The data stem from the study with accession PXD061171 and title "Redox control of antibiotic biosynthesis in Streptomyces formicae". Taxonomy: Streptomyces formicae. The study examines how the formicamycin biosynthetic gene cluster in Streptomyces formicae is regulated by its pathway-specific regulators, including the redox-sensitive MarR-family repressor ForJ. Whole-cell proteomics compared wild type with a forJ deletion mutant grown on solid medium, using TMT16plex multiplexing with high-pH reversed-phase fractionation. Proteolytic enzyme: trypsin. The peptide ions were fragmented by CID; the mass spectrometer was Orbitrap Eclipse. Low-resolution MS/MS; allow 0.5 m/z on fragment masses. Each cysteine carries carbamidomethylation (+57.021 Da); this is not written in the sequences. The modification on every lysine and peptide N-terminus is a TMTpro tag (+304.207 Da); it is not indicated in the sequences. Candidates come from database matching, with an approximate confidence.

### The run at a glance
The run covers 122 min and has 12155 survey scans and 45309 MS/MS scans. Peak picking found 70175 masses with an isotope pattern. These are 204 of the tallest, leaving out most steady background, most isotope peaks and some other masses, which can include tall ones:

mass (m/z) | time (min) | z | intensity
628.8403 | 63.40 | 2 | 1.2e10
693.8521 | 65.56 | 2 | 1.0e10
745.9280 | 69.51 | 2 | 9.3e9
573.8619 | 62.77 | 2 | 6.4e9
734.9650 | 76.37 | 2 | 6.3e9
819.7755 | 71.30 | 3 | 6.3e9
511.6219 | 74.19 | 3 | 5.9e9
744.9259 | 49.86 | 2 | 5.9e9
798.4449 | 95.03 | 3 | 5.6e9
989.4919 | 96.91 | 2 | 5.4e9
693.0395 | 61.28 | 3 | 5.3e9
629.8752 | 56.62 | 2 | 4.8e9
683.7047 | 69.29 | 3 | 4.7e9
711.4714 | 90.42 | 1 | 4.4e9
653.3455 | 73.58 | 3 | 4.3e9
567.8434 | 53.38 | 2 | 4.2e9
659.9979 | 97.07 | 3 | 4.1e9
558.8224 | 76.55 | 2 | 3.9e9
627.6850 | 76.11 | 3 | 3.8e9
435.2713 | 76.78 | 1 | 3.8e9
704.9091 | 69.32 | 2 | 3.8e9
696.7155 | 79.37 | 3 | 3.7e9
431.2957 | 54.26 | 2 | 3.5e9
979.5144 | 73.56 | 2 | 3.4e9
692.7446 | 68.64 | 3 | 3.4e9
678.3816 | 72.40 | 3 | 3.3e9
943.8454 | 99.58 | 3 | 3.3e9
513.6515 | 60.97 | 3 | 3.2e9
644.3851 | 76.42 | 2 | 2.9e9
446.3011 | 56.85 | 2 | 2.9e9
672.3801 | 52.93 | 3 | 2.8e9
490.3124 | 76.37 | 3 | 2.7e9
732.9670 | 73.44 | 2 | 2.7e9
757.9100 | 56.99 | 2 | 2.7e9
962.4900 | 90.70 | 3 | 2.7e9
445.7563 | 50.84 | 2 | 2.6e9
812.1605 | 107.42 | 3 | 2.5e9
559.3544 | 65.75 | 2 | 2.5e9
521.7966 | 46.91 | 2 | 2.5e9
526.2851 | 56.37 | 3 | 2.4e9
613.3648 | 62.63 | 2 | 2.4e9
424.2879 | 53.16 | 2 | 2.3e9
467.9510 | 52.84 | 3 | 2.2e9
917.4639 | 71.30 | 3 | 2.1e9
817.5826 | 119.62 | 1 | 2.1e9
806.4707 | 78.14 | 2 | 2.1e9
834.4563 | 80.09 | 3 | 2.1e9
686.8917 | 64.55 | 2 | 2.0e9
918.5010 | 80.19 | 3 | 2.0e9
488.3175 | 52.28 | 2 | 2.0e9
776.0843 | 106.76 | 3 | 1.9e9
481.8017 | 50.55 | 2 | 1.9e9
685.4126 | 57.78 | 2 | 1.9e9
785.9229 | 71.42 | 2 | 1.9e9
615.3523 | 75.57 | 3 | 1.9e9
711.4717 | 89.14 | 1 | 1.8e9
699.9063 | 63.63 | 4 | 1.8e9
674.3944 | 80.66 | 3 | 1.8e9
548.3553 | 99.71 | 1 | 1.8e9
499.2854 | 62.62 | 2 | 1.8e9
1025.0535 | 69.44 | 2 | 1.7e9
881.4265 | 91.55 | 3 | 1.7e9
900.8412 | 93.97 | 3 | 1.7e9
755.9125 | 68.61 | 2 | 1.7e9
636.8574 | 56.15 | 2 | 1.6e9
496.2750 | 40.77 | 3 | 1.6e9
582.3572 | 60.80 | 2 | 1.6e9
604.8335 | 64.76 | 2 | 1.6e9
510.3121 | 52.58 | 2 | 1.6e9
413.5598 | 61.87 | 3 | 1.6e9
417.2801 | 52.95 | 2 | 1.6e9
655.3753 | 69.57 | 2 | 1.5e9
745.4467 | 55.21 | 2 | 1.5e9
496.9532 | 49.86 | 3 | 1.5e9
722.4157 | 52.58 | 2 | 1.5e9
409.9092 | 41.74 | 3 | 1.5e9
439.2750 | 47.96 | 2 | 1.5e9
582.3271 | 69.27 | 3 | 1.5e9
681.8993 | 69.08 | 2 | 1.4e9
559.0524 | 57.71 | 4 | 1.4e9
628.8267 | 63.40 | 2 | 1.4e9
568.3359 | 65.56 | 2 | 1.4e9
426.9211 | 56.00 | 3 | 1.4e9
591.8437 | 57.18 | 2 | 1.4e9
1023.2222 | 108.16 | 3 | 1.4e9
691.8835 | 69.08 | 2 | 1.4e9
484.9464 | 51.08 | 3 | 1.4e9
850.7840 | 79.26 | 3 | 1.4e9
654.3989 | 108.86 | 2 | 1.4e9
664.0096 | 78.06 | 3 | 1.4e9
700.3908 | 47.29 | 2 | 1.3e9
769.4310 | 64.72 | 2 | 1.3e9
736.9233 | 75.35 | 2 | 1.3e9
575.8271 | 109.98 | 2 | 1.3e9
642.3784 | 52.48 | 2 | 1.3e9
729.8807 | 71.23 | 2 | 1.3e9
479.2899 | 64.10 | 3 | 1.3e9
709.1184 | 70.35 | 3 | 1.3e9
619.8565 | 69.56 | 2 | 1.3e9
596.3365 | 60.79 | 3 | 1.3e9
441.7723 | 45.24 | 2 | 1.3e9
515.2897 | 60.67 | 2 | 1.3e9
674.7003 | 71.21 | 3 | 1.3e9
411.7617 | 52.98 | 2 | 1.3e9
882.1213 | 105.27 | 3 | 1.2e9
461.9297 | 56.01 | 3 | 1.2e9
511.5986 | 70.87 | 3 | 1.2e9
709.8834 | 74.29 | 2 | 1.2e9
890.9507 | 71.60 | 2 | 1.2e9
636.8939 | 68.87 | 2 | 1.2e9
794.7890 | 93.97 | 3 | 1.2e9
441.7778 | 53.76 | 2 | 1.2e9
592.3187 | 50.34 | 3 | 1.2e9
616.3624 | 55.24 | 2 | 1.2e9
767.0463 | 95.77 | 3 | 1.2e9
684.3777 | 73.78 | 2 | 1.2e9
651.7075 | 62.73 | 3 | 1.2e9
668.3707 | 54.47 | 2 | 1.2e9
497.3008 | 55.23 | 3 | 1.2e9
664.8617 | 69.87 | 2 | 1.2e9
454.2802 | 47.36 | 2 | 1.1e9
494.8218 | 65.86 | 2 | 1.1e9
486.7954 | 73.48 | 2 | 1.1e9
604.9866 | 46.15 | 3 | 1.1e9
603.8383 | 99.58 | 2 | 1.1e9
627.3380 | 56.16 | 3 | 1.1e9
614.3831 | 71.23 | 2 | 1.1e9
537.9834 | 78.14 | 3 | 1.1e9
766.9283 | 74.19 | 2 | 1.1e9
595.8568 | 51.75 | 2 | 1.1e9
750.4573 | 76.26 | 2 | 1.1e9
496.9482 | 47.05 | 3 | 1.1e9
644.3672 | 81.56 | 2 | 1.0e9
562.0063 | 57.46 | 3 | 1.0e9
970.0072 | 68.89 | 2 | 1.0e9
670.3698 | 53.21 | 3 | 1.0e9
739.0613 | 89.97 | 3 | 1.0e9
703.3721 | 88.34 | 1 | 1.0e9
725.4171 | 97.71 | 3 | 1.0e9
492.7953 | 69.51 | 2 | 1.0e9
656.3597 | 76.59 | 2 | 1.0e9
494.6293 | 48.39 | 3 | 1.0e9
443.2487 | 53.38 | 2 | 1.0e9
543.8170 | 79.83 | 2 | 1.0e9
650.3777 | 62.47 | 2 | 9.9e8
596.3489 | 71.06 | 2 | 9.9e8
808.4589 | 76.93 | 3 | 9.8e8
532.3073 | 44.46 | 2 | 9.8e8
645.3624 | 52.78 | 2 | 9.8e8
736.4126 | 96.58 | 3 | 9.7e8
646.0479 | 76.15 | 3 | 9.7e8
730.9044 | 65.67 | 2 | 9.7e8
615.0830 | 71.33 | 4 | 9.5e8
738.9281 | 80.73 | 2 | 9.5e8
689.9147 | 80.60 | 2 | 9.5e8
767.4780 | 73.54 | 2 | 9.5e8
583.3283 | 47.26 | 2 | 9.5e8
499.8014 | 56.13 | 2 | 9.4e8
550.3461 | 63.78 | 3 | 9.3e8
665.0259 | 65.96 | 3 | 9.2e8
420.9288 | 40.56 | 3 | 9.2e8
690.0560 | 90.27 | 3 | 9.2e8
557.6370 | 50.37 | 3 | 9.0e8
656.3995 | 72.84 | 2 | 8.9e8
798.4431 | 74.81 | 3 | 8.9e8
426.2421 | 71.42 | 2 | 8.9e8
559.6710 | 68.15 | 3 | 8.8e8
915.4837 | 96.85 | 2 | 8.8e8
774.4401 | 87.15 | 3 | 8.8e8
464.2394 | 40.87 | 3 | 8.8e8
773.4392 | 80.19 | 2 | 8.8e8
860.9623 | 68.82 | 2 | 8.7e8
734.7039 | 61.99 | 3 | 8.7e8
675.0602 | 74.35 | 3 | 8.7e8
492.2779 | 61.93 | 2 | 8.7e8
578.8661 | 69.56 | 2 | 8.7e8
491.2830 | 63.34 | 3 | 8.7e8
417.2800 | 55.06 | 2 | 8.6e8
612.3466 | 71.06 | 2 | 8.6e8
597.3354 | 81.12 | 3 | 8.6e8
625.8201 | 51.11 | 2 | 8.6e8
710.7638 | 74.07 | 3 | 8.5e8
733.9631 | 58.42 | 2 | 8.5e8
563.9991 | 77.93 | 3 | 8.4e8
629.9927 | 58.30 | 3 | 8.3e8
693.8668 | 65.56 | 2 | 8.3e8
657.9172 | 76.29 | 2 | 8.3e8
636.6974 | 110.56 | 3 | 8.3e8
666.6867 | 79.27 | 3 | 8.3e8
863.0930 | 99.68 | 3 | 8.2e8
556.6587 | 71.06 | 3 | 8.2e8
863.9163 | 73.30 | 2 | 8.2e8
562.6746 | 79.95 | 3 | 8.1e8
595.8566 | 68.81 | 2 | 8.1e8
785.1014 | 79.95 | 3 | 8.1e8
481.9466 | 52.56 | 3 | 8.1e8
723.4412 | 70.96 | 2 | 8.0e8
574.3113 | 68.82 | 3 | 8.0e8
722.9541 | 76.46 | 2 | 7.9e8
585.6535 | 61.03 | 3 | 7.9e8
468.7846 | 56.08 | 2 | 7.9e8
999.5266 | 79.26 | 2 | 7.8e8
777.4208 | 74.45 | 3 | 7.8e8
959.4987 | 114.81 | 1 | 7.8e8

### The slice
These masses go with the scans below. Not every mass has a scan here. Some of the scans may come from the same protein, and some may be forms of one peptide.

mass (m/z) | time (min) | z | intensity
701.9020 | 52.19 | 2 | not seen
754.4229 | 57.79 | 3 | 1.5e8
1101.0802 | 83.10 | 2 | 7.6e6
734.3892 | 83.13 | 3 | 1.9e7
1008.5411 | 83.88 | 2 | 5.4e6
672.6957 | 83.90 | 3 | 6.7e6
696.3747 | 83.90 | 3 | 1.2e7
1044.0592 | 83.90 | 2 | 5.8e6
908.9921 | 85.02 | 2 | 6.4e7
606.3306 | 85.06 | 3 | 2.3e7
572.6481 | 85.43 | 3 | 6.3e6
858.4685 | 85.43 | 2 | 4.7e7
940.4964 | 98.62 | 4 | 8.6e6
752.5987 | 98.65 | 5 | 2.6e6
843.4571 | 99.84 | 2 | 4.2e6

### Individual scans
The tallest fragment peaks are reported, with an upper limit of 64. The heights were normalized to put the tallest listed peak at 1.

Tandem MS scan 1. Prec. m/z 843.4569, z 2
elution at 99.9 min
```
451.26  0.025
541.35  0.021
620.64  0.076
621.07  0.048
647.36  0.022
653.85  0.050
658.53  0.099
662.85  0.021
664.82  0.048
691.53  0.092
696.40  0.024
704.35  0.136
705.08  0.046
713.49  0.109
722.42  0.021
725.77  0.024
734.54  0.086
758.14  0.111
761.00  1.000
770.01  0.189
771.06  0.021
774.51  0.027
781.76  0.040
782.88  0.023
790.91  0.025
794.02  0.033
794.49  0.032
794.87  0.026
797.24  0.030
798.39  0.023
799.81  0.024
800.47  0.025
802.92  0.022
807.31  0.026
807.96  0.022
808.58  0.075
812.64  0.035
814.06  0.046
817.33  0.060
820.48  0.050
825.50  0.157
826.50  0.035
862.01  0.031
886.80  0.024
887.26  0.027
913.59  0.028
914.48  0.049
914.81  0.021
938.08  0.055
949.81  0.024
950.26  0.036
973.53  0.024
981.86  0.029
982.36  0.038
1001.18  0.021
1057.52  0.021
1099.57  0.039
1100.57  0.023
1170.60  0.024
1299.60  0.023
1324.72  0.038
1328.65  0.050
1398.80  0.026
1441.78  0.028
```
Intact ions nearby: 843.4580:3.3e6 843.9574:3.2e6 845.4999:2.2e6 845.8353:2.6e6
What it could be: no peptide assigned

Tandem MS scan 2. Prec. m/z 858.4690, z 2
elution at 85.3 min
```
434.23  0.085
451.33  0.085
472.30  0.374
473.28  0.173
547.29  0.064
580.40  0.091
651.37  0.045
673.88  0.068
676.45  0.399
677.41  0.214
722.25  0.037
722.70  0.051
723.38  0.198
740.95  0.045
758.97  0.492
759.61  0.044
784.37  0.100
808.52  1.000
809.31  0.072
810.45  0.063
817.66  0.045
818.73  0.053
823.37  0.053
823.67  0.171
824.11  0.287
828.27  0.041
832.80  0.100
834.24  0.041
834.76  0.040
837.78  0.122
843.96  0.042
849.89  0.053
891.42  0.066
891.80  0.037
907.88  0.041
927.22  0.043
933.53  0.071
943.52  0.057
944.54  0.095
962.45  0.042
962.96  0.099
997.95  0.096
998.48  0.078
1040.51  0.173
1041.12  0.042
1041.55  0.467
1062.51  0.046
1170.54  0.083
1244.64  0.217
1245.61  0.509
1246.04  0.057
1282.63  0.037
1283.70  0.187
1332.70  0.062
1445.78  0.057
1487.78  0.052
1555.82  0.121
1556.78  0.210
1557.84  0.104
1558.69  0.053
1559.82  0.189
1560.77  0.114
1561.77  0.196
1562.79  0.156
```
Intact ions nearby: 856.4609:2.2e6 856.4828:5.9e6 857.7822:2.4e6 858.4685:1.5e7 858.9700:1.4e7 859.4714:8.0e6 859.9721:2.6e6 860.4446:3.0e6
What it could be:
  ELEPGLWDSPLR (30%)
  something unlisted (70%)
Fragment matches: y4 472.30 | y9 1040.51 | y11 1282.63 | b1 434.23 | b2 547.29 | b3 676.45 | b8 1244.64 | b3 isotope 677.41

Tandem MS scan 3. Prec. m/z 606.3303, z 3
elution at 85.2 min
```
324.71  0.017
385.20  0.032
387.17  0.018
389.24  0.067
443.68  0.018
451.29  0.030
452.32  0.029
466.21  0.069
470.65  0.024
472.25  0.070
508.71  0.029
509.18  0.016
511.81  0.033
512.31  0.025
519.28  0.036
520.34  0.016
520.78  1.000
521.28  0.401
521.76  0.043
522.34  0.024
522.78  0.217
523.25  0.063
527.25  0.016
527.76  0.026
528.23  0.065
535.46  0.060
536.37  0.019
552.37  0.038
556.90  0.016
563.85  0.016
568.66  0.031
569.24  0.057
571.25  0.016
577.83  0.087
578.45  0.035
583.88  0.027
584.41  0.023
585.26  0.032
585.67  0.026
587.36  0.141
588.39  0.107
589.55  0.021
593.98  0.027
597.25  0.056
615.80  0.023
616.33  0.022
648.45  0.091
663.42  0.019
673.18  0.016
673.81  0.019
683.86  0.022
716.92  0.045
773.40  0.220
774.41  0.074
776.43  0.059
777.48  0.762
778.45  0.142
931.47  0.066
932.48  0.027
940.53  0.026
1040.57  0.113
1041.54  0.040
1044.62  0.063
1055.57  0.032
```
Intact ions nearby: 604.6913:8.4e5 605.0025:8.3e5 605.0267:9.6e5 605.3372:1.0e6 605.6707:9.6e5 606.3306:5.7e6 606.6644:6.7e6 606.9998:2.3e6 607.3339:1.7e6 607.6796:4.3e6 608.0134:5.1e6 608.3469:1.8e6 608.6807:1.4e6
What it could be:
  TELEPGLWDSPLR (99%)
Fragment matches: y3 385.20 | y5 587.36 | y6 773.40 | y9 1040.57 | y9^2 520.78 | b2 535.46 | b3 648.45 | b4 777.48 | b6 931.47 | b7 1044.62 | b7^2 522.78 | b10^2 716.92 | b2 isotope 536.37 | y6 isotope 774.41 | b4 isotope 778.45 | b6 isotope 932.48 | y9 isotope 1041.54

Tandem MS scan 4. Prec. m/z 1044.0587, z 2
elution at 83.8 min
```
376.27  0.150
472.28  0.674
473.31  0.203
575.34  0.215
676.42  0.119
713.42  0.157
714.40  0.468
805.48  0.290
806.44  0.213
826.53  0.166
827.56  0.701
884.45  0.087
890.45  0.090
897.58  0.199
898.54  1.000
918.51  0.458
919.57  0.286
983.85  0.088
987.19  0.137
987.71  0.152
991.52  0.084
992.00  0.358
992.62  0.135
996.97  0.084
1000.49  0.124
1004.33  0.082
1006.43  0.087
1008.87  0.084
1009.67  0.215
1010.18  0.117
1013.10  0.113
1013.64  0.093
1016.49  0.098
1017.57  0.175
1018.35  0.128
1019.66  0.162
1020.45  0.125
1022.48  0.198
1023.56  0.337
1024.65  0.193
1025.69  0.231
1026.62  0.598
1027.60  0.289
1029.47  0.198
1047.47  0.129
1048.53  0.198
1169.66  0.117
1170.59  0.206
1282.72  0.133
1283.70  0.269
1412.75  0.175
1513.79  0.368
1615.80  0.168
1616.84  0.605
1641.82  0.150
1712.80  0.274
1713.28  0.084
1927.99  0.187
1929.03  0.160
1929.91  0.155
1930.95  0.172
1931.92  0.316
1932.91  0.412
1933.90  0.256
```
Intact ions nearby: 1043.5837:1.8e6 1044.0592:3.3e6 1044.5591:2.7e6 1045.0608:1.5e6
Relative to scan 3, this peptide measures about 270.13 Da heavier. Shifted by that mass: that scan's b2 to 805.48 (b5 here), b3 to 918.51 (b6 here), b4 to 1047.47 (b7 here).
What it could be:
  AAQTELEPGLWDSPLR (85%)
  something unlisted (15%)
Fragment matches: y4 472.28 | y10 1169.66 | y11 1282.72 | b1 376.27 | b3 575.34 | b4 676.42 | b5 805.48 | b6 918.51 | b7 1047.47 | b12 1615.80 | y9-18 1022.48 | y9-17 1023.56 | b7-18 1029.47 | a6 890.45 | a7 1019.66 | y4 isotope 473.31 | b6 isotope 919.57 | y9-17 isotope 1024.65

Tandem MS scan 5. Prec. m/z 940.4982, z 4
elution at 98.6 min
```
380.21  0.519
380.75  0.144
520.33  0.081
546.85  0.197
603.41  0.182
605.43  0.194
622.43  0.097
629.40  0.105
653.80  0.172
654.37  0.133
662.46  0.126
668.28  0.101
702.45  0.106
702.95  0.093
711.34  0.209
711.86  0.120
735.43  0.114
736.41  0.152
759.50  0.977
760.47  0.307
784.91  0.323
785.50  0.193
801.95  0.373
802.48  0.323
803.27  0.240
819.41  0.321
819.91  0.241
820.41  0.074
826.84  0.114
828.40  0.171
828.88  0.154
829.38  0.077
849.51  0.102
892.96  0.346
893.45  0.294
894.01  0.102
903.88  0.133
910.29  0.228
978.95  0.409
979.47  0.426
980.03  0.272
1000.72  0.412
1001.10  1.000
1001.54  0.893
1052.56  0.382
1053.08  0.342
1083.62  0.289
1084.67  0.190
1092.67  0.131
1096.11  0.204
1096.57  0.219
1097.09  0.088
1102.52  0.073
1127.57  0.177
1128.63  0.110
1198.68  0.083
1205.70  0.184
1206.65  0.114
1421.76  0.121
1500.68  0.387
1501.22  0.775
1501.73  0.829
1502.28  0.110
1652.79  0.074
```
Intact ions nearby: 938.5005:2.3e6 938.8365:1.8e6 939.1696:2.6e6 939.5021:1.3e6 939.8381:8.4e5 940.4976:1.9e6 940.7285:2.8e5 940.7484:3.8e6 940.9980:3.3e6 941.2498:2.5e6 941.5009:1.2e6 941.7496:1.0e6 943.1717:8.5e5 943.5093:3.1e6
What it could be:
  GFLLNNELTDFSFAPADPAVHDPNLPGPGK (99%)
Fragment matches: y3 605.43 | y4 662.46 | y5 759.50 | y5^2 380.21 | y8 1083.62 | y9 1198.68 | y10^2 668.28 | y13^2 801.95 | y16^3 629.40 | y17^2 979.47 | y18^2 1052.56 | y19^2 1096.57 | b3 622.43 | b4 735.43 | b5 849.51 | b7 1092.67 | b8 1205.70 | b10 1421.76 | b18^2 1127.57 | b25^2 1501.22 | y5 isotope 760.47 | y8 isotope 1084.67 | b8 isotope 1206.65

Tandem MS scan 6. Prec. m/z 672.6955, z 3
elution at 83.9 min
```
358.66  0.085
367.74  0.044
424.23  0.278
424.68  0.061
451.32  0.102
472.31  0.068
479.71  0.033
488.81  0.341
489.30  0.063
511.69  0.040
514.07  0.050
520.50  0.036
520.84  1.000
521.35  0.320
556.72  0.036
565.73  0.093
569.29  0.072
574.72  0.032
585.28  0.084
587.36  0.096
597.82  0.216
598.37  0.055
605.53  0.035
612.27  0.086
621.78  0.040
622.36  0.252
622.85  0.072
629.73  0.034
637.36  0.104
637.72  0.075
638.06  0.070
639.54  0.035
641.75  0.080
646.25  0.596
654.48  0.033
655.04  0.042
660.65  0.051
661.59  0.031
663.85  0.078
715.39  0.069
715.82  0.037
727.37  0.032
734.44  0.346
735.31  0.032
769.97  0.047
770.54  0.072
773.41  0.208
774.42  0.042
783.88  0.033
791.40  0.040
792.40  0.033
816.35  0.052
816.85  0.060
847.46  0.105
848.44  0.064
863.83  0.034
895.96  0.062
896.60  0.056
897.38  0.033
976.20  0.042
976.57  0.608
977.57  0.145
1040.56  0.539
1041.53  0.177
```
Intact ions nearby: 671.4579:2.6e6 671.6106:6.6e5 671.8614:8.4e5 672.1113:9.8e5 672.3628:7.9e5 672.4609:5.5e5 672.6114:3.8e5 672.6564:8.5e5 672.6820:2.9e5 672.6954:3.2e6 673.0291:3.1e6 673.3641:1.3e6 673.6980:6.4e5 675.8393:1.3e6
Against scan 4, this peptide measures about 71.04 Da lighter. The two peak together, so the shorter may have broken off the longer in the ion source. Shifted by that mass: that scan's b5 to 734.44 (b4 here), b6 to 847.46 (b5 here), b7 to 976.57 (b6 here).
What it could be:
  AQTELEPGLWDSPLR (99%)
Fragment matches: y5 587.36 | y6 773.41 | y9 1040.56 | y9^2 520.84 | y10^2 585.28 | y11^2 641.75 | b4 734.44 | b5 847.46 | b5^2 424.23 | b6 976.57 | b6^2 488.81 | b8^2 565.73 | b9^2 622.36 | b10^2 715.39 | y5-18 569.29 | b4 isotope 735.31 | y6 isotope 774.42 | b5 isotope 848.44 | b6 isotope 977.57 | y9 isotope 1041.53

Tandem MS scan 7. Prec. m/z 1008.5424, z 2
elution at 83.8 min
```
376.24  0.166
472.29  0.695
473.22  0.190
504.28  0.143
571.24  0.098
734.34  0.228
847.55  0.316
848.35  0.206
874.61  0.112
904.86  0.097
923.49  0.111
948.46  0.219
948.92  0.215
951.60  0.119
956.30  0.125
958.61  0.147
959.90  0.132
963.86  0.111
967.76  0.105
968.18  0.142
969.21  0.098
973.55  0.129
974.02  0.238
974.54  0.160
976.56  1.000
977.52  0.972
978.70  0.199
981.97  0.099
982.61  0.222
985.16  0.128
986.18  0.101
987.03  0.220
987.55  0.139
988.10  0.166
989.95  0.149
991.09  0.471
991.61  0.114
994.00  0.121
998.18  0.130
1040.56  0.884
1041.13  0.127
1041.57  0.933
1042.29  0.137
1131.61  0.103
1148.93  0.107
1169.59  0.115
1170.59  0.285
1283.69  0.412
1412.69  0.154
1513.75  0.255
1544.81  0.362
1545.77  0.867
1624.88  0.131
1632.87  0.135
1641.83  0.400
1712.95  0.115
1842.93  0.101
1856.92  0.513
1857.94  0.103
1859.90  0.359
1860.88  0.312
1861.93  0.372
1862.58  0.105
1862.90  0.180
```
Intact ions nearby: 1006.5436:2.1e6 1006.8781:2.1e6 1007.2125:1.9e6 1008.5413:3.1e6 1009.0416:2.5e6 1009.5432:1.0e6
The same neutral mass as scan 6, at another charge and at about the same time. Shared peaks include that scan's b4, b5, b6 and y9.
What it could be:
  AQTELEPGLWDSPLR (55%)
  something unlisted (45%)
Fragment matches: y4 472.29 | y9 1040.56 | y10 1169.59 | b1 376.24 | b2 504.28 | b4 734.34 | b5 847.55 | b6 976.56 | b11 1544.81 | b6-18 958.61 | b10-17 1412.69 | a6 948.46 | y4 isotope 473.22

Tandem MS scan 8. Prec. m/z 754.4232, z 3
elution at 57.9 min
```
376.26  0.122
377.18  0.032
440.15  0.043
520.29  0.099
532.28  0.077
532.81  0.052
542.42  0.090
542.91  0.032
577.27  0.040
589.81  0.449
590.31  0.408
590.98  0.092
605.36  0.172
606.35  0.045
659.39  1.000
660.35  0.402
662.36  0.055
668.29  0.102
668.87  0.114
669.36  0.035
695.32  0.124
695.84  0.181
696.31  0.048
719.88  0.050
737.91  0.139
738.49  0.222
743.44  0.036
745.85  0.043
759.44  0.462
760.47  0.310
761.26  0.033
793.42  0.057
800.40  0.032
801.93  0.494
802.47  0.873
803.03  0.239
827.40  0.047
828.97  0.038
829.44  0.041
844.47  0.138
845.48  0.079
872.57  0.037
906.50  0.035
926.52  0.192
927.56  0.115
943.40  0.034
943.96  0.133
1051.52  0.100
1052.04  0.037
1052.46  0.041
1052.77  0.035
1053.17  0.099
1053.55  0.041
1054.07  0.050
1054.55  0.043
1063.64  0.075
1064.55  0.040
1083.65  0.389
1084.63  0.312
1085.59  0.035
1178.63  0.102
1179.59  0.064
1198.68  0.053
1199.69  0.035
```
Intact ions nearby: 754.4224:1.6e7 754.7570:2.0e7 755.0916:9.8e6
Relative to scan 5, this peptide measures about 1497.72 Da lighter. The peaks in common include that scan's y3, y4, y5, y8, y9 and y13^2.
What it could be:
  APADPAVHDPNLPGPGK (99%)
Fragment matches: y3 605.36 | y4 662.36 | y5 759.44 | y6 872.57 | y8 1083.65 | y8^2 542.42 | y9 1198.68 | y10^2 668.87 | y13^2 801.93 | y16^2 943.96 | b1 376.26 | b4 659.39 | b6 827.40 | b7 926.52 | b8 1063.64 | b8^2 532.28 | b9 1178.63 | b9^2 589.81 | b11^2 695.84 | b13^2 800.40 | b14^2 828.97 | b5-18 738.49 | b1 isotope 377.18 | y3 isotope 606.35 | b4 isotope 660.35 | b7 isotope 927.56 | b8 isotope 1064.55 | y8 isotope 1084.63 | b9 isotope 1179.59 | y9 isotope 1199.69

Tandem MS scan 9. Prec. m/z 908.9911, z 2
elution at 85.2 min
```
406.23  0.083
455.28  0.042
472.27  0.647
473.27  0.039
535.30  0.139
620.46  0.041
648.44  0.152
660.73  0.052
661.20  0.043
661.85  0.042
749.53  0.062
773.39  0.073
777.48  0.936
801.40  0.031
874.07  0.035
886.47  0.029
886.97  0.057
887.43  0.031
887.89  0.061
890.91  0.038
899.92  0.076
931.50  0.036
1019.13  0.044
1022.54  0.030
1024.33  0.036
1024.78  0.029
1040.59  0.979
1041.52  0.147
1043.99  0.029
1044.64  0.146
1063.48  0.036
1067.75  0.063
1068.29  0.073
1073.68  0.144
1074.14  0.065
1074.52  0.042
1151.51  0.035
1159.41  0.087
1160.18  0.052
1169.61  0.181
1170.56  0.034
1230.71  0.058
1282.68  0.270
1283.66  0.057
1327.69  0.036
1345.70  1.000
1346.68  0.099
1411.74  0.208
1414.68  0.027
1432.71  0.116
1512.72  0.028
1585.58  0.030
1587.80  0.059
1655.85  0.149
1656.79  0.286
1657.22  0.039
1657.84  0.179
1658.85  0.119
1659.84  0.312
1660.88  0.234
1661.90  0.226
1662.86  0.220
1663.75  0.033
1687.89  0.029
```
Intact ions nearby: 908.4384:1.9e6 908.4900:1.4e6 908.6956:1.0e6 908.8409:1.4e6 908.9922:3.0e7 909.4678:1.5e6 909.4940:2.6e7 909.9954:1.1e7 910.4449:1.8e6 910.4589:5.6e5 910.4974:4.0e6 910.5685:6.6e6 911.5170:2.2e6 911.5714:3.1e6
Same neutral mass as scan 3, at another charge and at about the same time. Recurring here: scan 3's b2, b3, b4, b6, b7, y6 and y9.
What it could be:
  TELEPGLWDSPLR (99%)
Fragment matches: y4 472.27 | y6 773.39 | y7 886.47 | y9 1040.59 | y10 1169.61 | y11 1282.68 | y12 1411.74 | b1 406.23 | b2 535.30 | b3 648.44 | b4 777.48 | b6 931.50 | b7 1044.64 | b8 1230.71 | b9 1345.70 | b10 1432.71 | y4-17 455.28 | y9-18 1022.54 | y10-18 1151.51 | b9-18 1327.69 | b10-18 1414.68 | b11-17 1512.72 | a3 620.46 | a4 749.53 | y4 isotope 473.27 | y9 isotope 1041.52 | y10 isotope 1170.56 | y11 isotope 1283.66 | b9 isotope 1346.68

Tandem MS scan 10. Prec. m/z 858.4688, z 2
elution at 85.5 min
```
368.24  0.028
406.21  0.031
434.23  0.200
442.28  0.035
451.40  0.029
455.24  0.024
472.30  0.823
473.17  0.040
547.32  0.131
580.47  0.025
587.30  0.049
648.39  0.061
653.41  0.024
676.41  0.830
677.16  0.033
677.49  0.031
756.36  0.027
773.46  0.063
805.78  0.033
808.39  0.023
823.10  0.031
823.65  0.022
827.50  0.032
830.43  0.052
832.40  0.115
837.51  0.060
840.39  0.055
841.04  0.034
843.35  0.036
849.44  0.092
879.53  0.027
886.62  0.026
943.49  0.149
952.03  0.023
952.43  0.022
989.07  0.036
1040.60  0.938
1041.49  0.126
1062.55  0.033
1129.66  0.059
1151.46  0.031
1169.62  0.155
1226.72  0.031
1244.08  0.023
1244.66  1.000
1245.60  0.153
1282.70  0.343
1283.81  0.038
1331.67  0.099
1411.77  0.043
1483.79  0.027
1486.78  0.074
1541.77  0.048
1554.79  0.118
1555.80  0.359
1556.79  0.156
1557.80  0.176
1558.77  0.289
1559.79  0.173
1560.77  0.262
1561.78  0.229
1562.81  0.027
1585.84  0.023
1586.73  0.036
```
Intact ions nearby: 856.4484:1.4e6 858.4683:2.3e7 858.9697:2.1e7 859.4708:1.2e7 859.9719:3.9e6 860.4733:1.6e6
Against scan 9, this peptide measures about 101.04 Da lighter. Shared peaks include scan 9's y4, y7, y9, y10 and y11. Shifted by that mass: that scan's b2 to 434.23 (b1 here), b3 to 547.32 (b2 here), b4 to 676.41 (b3 here), b6 to 830.43 (b5 here), b8 to 1129.66 (b7 here).
What it could be:
  ELEPGLWDSPLR (99%)
Fragment matches: y4 472.30 | y5 587.30 | y7 886.62 | y8 943.49 | y9 1040.60 | y10 1169.62 | y11 1282.70 | b1 434.23 | b2 547.32 | b3 676.41 | b5 830.43 | b7 1129.66 | b8 1244.66 | b9 1331.67 | b11 1541.77 | y3-17 368.24 | y4-17 455.24 | y6-17 756.36 | b8-18 1226.72 | a1 406.21 | a3 648.39 | p-18^2 849.44 | y4 isotope 473.17 | y9 isotope 1041.49 | b8 isotope 1245.60 | y11 isotope 1283.81

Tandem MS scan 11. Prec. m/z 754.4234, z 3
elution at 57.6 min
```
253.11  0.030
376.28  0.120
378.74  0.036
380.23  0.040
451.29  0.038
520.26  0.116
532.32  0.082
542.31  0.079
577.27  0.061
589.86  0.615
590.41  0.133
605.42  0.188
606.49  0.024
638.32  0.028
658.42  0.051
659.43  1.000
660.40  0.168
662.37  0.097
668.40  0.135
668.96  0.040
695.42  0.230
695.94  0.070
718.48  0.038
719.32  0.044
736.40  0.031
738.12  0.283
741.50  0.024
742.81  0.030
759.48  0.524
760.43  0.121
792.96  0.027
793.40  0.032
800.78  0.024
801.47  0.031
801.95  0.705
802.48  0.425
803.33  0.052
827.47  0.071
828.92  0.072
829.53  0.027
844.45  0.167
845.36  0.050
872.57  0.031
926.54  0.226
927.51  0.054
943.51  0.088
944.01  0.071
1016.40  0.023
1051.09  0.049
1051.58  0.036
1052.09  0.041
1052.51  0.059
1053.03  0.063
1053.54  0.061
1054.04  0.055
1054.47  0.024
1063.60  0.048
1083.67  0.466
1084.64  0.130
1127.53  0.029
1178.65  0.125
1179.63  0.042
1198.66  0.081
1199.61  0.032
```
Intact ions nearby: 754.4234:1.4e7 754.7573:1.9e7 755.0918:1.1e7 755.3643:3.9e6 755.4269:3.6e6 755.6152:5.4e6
Same precursor as scan 8 and at about the same time. Recurring here: that scan's y5, y6, y8, y8^2, y9, y10^2, y13^2 and y16^2.
What it could be:
  APADPAVHDPNLPGPGK (99%)
Fragment matches: y1 451.29 | y3 605.42 | y4 662.37 | y5 759.48 | y5^2 380.23 | y6 872.57 | y8 1083.67 | y8^2 542.31 | y9 1198.66 | y10^2 668.40 | y13^2 801.95 | y16^2 943.51 | b1 376.28 | b4 659.43 | b6 827.47 | b7 926.54 | b8 1063.60 | b8^2 532.32 | b9 1178.65 | b9^2 589.86 | b10^2 638.32 | b11^2 695.42 | b14^2 828.92 | y5-18 741.50 | y3 isotope 606.49 | b4 isotope 660.40 | y5 isotope 760.43 | b7 isotope 927.51 | y8 isotope 1084.64 | b9 isotope 1179.63 | y9 isotope 1199.61

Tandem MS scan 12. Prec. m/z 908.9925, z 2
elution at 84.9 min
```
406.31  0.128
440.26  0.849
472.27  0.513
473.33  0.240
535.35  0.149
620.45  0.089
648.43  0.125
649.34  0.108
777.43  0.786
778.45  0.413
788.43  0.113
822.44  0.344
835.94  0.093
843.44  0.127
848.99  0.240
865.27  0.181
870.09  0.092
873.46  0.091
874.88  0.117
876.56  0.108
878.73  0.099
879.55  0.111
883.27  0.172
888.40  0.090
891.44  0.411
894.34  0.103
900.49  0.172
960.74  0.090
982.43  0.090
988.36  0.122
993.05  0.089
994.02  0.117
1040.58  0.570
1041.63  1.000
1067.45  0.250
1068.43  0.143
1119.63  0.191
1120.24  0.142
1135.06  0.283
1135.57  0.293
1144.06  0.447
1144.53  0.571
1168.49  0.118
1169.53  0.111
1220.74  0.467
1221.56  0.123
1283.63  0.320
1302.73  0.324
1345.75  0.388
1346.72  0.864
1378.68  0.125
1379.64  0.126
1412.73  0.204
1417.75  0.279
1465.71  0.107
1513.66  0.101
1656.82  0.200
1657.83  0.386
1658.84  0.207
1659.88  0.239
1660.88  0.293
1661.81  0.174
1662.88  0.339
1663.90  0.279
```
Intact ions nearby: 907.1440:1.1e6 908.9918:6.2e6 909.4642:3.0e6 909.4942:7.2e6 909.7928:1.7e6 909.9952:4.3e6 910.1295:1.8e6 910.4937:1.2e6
Same neutral mass as scan 3, in a different charge state and at about the same time. The peaks in common include that scan's b2, b3, b4 and y9.
What it could be:
  TELEPGLWDSPLR (65%)
  something unlisted (35%)
Fragment matches: y4 472.27 | y9 1040.58 | b1 406.31 | b2 535.35 | b3 648.43 | b4 777.43 | b9 1345.75 | a3 620.45 | b4 isotope 778.45

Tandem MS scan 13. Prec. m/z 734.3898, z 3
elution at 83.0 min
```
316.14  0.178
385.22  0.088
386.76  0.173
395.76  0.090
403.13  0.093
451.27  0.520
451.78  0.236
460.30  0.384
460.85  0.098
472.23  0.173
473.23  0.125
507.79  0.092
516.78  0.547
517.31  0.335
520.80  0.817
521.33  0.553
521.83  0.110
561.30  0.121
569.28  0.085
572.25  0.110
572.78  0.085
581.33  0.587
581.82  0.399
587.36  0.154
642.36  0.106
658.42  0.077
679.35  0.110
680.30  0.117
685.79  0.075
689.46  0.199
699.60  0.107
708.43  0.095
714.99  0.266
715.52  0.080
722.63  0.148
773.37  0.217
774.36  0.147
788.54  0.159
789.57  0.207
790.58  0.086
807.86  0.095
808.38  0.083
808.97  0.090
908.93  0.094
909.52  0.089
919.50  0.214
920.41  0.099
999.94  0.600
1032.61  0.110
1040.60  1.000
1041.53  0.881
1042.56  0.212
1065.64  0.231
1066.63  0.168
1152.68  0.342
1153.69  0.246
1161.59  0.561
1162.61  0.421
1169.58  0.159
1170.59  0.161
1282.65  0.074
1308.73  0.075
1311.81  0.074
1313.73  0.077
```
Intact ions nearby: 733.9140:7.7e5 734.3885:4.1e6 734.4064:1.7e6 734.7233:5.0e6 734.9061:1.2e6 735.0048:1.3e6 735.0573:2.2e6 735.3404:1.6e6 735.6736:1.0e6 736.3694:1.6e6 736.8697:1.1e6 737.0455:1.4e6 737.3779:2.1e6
Compared with scan 4, the neutral mass is about 114.04 Da heavier. Shared peaks include that scan's y10 and y11. Moved by the same mass: that scan's b3 to 689.46 (b4 here), b5 to 919.50 (b6 here), b6 to 1032.61 (b7 here), b7 to 1161.59 (b8 here).
What it could be:
  NAAQTELEPGLWDSPLR (99%)
Fragment matches: y3 385.22 | y5 587.36 | y6 773.37 | y9 1040.60 | y9^2 520.80 | y10 1169.58 | y11 1282.65 | b3 561.30 | b4 689.46 | b6 919.50 | b6^2 460.30 | b7 1032.61 | b7^2 516.78 | b8 1161.59 | b8^2 581.33 | b10^2 658.42 | b11^2 714.99 | b12^2 807.86 | b14^2 908.93 | y5-18 569.28 | y4 or y8^2 472.23 | b6 isotope 920.41 | b8 isotope 1162.61

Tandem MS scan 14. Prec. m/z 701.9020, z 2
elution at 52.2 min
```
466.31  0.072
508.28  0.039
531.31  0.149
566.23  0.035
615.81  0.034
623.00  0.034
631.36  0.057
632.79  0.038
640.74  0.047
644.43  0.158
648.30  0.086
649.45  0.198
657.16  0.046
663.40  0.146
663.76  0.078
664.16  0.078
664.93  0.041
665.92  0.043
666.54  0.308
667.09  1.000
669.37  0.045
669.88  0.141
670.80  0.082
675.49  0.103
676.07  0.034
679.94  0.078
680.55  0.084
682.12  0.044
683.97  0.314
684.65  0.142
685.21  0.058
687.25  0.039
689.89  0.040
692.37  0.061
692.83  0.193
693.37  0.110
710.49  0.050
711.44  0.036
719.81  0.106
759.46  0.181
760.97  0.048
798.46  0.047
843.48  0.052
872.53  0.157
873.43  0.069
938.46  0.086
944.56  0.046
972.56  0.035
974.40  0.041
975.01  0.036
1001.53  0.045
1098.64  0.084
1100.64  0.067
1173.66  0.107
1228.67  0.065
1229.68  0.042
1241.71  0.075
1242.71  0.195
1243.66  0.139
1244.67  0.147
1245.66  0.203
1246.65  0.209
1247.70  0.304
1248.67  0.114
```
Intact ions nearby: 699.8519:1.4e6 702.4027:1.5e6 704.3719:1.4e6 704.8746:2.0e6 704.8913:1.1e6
What it could be:
  PEIGAATGVQR (99%)
Fragment matches: y6 631.36 | y8 759.46 | y9 872.53 | b2 531.31 | b3 644.43 | b6 843.48 | b7 944.56 | b9 1100.64 | b10 1228.67 | p-18^2 692.83 | y9 isotope 873.43 | b10 isotope 1229.68

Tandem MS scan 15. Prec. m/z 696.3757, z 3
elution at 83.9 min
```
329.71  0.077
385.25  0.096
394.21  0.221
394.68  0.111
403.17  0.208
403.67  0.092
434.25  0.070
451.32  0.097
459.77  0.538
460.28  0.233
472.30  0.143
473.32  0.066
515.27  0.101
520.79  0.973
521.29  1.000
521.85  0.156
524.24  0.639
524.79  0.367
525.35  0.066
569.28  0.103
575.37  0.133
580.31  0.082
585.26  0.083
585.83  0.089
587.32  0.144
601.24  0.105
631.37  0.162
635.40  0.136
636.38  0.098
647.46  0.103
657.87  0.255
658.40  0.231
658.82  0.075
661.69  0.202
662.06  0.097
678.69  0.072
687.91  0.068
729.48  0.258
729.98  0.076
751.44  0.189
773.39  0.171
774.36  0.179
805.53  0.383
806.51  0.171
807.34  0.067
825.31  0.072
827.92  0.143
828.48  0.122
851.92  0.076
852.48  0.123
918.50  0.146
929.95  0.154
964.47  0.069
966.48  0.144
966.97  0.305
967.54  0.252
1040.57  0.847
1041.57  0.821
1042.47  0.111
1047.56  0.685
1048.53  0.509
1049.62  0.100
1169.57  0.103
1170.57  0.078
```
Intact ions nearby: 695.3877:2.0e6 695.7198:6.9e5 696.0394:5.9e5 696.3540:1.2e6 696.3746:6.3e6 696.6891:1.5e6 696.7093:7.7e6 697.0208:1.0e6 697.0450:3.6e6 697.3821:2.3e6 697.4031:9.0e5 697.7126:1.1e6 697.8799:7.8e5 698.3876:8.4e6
Same neutral mass as scan 4, at another charge and at about the same time. Recurring here: that scan's b3, b5, b6, b7 and y10.
What it could be:
  AAQTELEPGLWDSPLR (99%)
Fragment matches: y3 385.25 | y5 587.32 | y6 773.39 | y9 1040.57 | y9^2 520.79 | y10 1169.57 | y10^2 585.26 | b3 575.37 | b5 805.53 | b6 918.50 | b6^2 459.77 | b7 1047.56 | b7^2 524.24 | b9^2 601.24 | b10^2 657.87 | b13^2 851.92 | y5-18 569.28 | y4 or y8^2 472.30 | b5 isotope 806.51 | b7 isotope 1048.53 | y10 isotope 1170.57

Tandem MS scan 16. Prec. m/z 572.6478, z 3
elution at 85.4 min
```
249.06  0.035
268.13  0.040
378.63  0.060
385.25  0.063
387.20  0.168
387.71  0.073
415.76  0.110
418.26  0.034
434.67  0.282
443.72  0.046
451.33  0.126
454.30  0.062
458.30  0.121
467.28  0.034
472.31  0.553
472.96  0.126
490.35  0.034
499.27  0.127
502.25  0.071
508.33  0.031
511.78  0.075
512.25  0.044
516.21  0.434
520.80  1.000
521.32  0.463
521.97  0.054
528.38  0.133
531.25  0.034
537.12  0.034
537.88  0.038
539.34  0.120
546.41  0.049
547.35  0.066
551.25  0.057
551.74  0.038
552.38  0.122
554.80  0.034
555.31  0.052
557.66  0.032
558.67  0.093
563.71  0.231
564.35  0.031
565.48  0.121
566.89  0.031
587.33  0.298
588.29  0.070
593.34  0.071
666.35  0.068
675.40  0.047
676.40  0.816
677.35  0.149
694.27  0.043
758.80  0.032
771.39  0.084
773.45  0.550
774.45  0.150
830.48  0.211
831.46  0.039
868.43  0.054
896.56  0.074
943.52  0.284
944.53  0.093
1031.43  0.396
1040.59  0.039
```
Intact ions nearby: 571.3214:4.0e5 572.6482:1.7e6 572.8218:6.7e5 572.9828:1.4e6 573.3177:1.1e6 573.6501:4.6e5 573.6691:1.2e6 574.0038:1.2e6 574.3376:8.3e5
The same neutral mass as scan 10, at another charge and at about the same time. The peaks in common include that scan's b2, b3, b5, y5 and y9.
What it could be:
  ELEPGLWDSPLR (99%)
Fragment matches: y3 385.25 | y5 587.33 | y6^2 387.20 | y7^2 443.72 | y9 1040.59 | y9^2 520.80 | b2 547.35 | b3 676.40 | b5 830.48 | b5^2 415.76 | b7^2 565.48 | b9^2 666.35 | b11^2 771.39 | y4-18 454.30 | y6 or b4 773.45 | y8 or b6 943.52 | y5 isotope 588.29 | b3 isotope 677.35 | b5 isotope 831.46

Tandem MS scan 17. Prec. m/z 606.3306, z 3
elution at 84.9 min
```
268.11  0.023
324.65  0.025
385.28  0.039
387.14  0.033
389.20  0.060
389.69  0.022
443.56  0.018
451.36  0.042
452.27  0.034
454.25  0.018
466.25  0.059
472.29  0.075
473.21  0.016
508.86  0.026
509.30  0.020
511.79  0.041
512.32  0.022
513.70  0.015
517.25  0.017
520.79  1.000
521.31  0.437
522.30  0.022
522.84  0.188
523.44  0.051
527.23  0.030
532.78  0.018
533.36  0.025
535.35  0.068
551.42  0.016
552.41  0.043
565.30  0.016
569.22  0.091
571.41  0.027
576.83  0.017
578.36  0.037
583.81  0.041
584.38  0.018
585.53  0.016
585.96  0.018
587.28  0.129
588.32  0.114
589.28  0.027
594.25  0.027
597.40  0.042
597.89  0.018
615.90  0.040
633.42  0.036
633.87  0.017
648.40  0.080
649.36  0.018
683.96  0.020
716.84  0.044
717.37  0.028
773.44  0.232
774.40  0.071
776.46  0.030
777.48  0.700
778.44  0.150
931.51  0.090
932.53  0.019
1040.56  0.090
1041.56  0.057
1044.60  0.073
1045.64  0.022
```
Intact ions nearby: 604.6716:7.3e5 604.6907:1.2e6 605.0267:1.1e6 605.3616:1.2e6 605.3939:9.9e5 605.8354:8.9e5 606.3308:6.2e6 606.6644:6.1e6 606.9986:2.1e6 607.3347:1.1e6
The same precursor as scan 3 and at about the same time. Recurring here: scan 3's b7, b7^2, b10^2, y3, y5, y6, y9 and y9^2.
What it could be:
  TELEPGLWDSPLR (99%)
Fragment matches: y3 385.28 | y5 587.28 | y6 773.44 | y6^2 387.14 | y9 1040.56 | y9^2 520.79 | b2 535.35 | b3 648.40 | b4 777.48 | b6 931.51 | b6^2 466.25 | b7 1044.60 | b7^2 522.84 | b8^2 615.90 | b10^2 716.84 | y5-18 569.22 | b3 isotope 649.36 | y6 isotope 774.40 | b4 isotope 778.44 | b6 isotope 932.53 | y9 isotope 1041.56 | b7 isotope 1045.64

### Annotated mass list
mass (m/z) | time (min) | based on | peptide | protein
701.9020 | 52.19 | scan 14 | PEIGAATGVQR | Glutathione hydrolase proenzyme (A0A291QJS0)
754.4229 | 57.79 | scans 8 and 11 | APADPAVHDPNLPGPGK | Glutathione hydrolase proenzyme (A0A291QJS0)
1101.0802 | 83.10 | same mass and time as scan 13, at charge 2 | NAAQTELEPGLWDSPLR | Glutathione hydrolase proenzyme (A0A291QJS0)
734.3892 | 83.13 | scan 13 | NAAQTELEPGLWDSPLR | Glutathione hydrolase proenzyme (A0A291QJS0)
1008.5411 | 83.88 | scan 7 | AQTELEPGLWDSPLR (uncertain) | Glutathione hydrolase proenzyme (A0A291QJS0), if the peptide is right
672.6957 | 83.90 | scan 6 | AQTELEPGLWDSPLR | Glutathione hydrolase proenzyme (A0A291QJS0)
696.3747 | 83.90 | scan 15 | AAQTELEPGLWDSPLR | Glutathione hydrolase proenzyme (A0A291QJS0)
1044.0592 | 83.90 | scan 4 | AAQTELEPGLWDSPLR | Glutathione hydrolase proenzyme (A0A291QJS0)
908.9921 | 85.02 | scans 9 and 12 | TELEPGLWDSPLR | Glutathione hydrolase proenzyme (A0A291QJS0)
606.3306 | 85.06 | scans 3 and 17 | TELEPGLWDSPLR | Glutathione hydrolase proenzyme (A0A291QJS0)
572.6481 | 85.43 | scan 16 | ELEPGLWDSPLR | Glutathione hydrolase proenzyme (A0A291QJS0)
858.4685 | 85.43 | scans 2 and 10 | ELEPGLWDSPLR | Glutathione hydrolase proenzyme (A0A291QJS0)
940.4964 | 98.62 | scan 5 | GFLLNNELTDFSFAPADPAVHDPNLPGPGK | Glutathione hydrolase proenzyme (A0A291QJS0)
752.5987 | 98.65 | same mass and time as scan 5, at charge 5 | GFLLNNELTDFSFAPADPAVHDPNLPGPGK | Glutathione hydrolase proenzyme (A0A291QJS0)
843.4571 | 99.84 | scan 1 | not assigned | -

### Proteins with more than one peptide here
- Scans 3, 4, 5, 6, 8, 9, 10, 11, 13, 14, 15, 16 and 17: 8 peptides of Glutathione hydrolase proenzyme (KY5_6696, A0A291QJS0). These scans cover residues 428-457, 517-533 and 547-557 of its 584 residues. Scans 2, 7 and 12 may belong here too.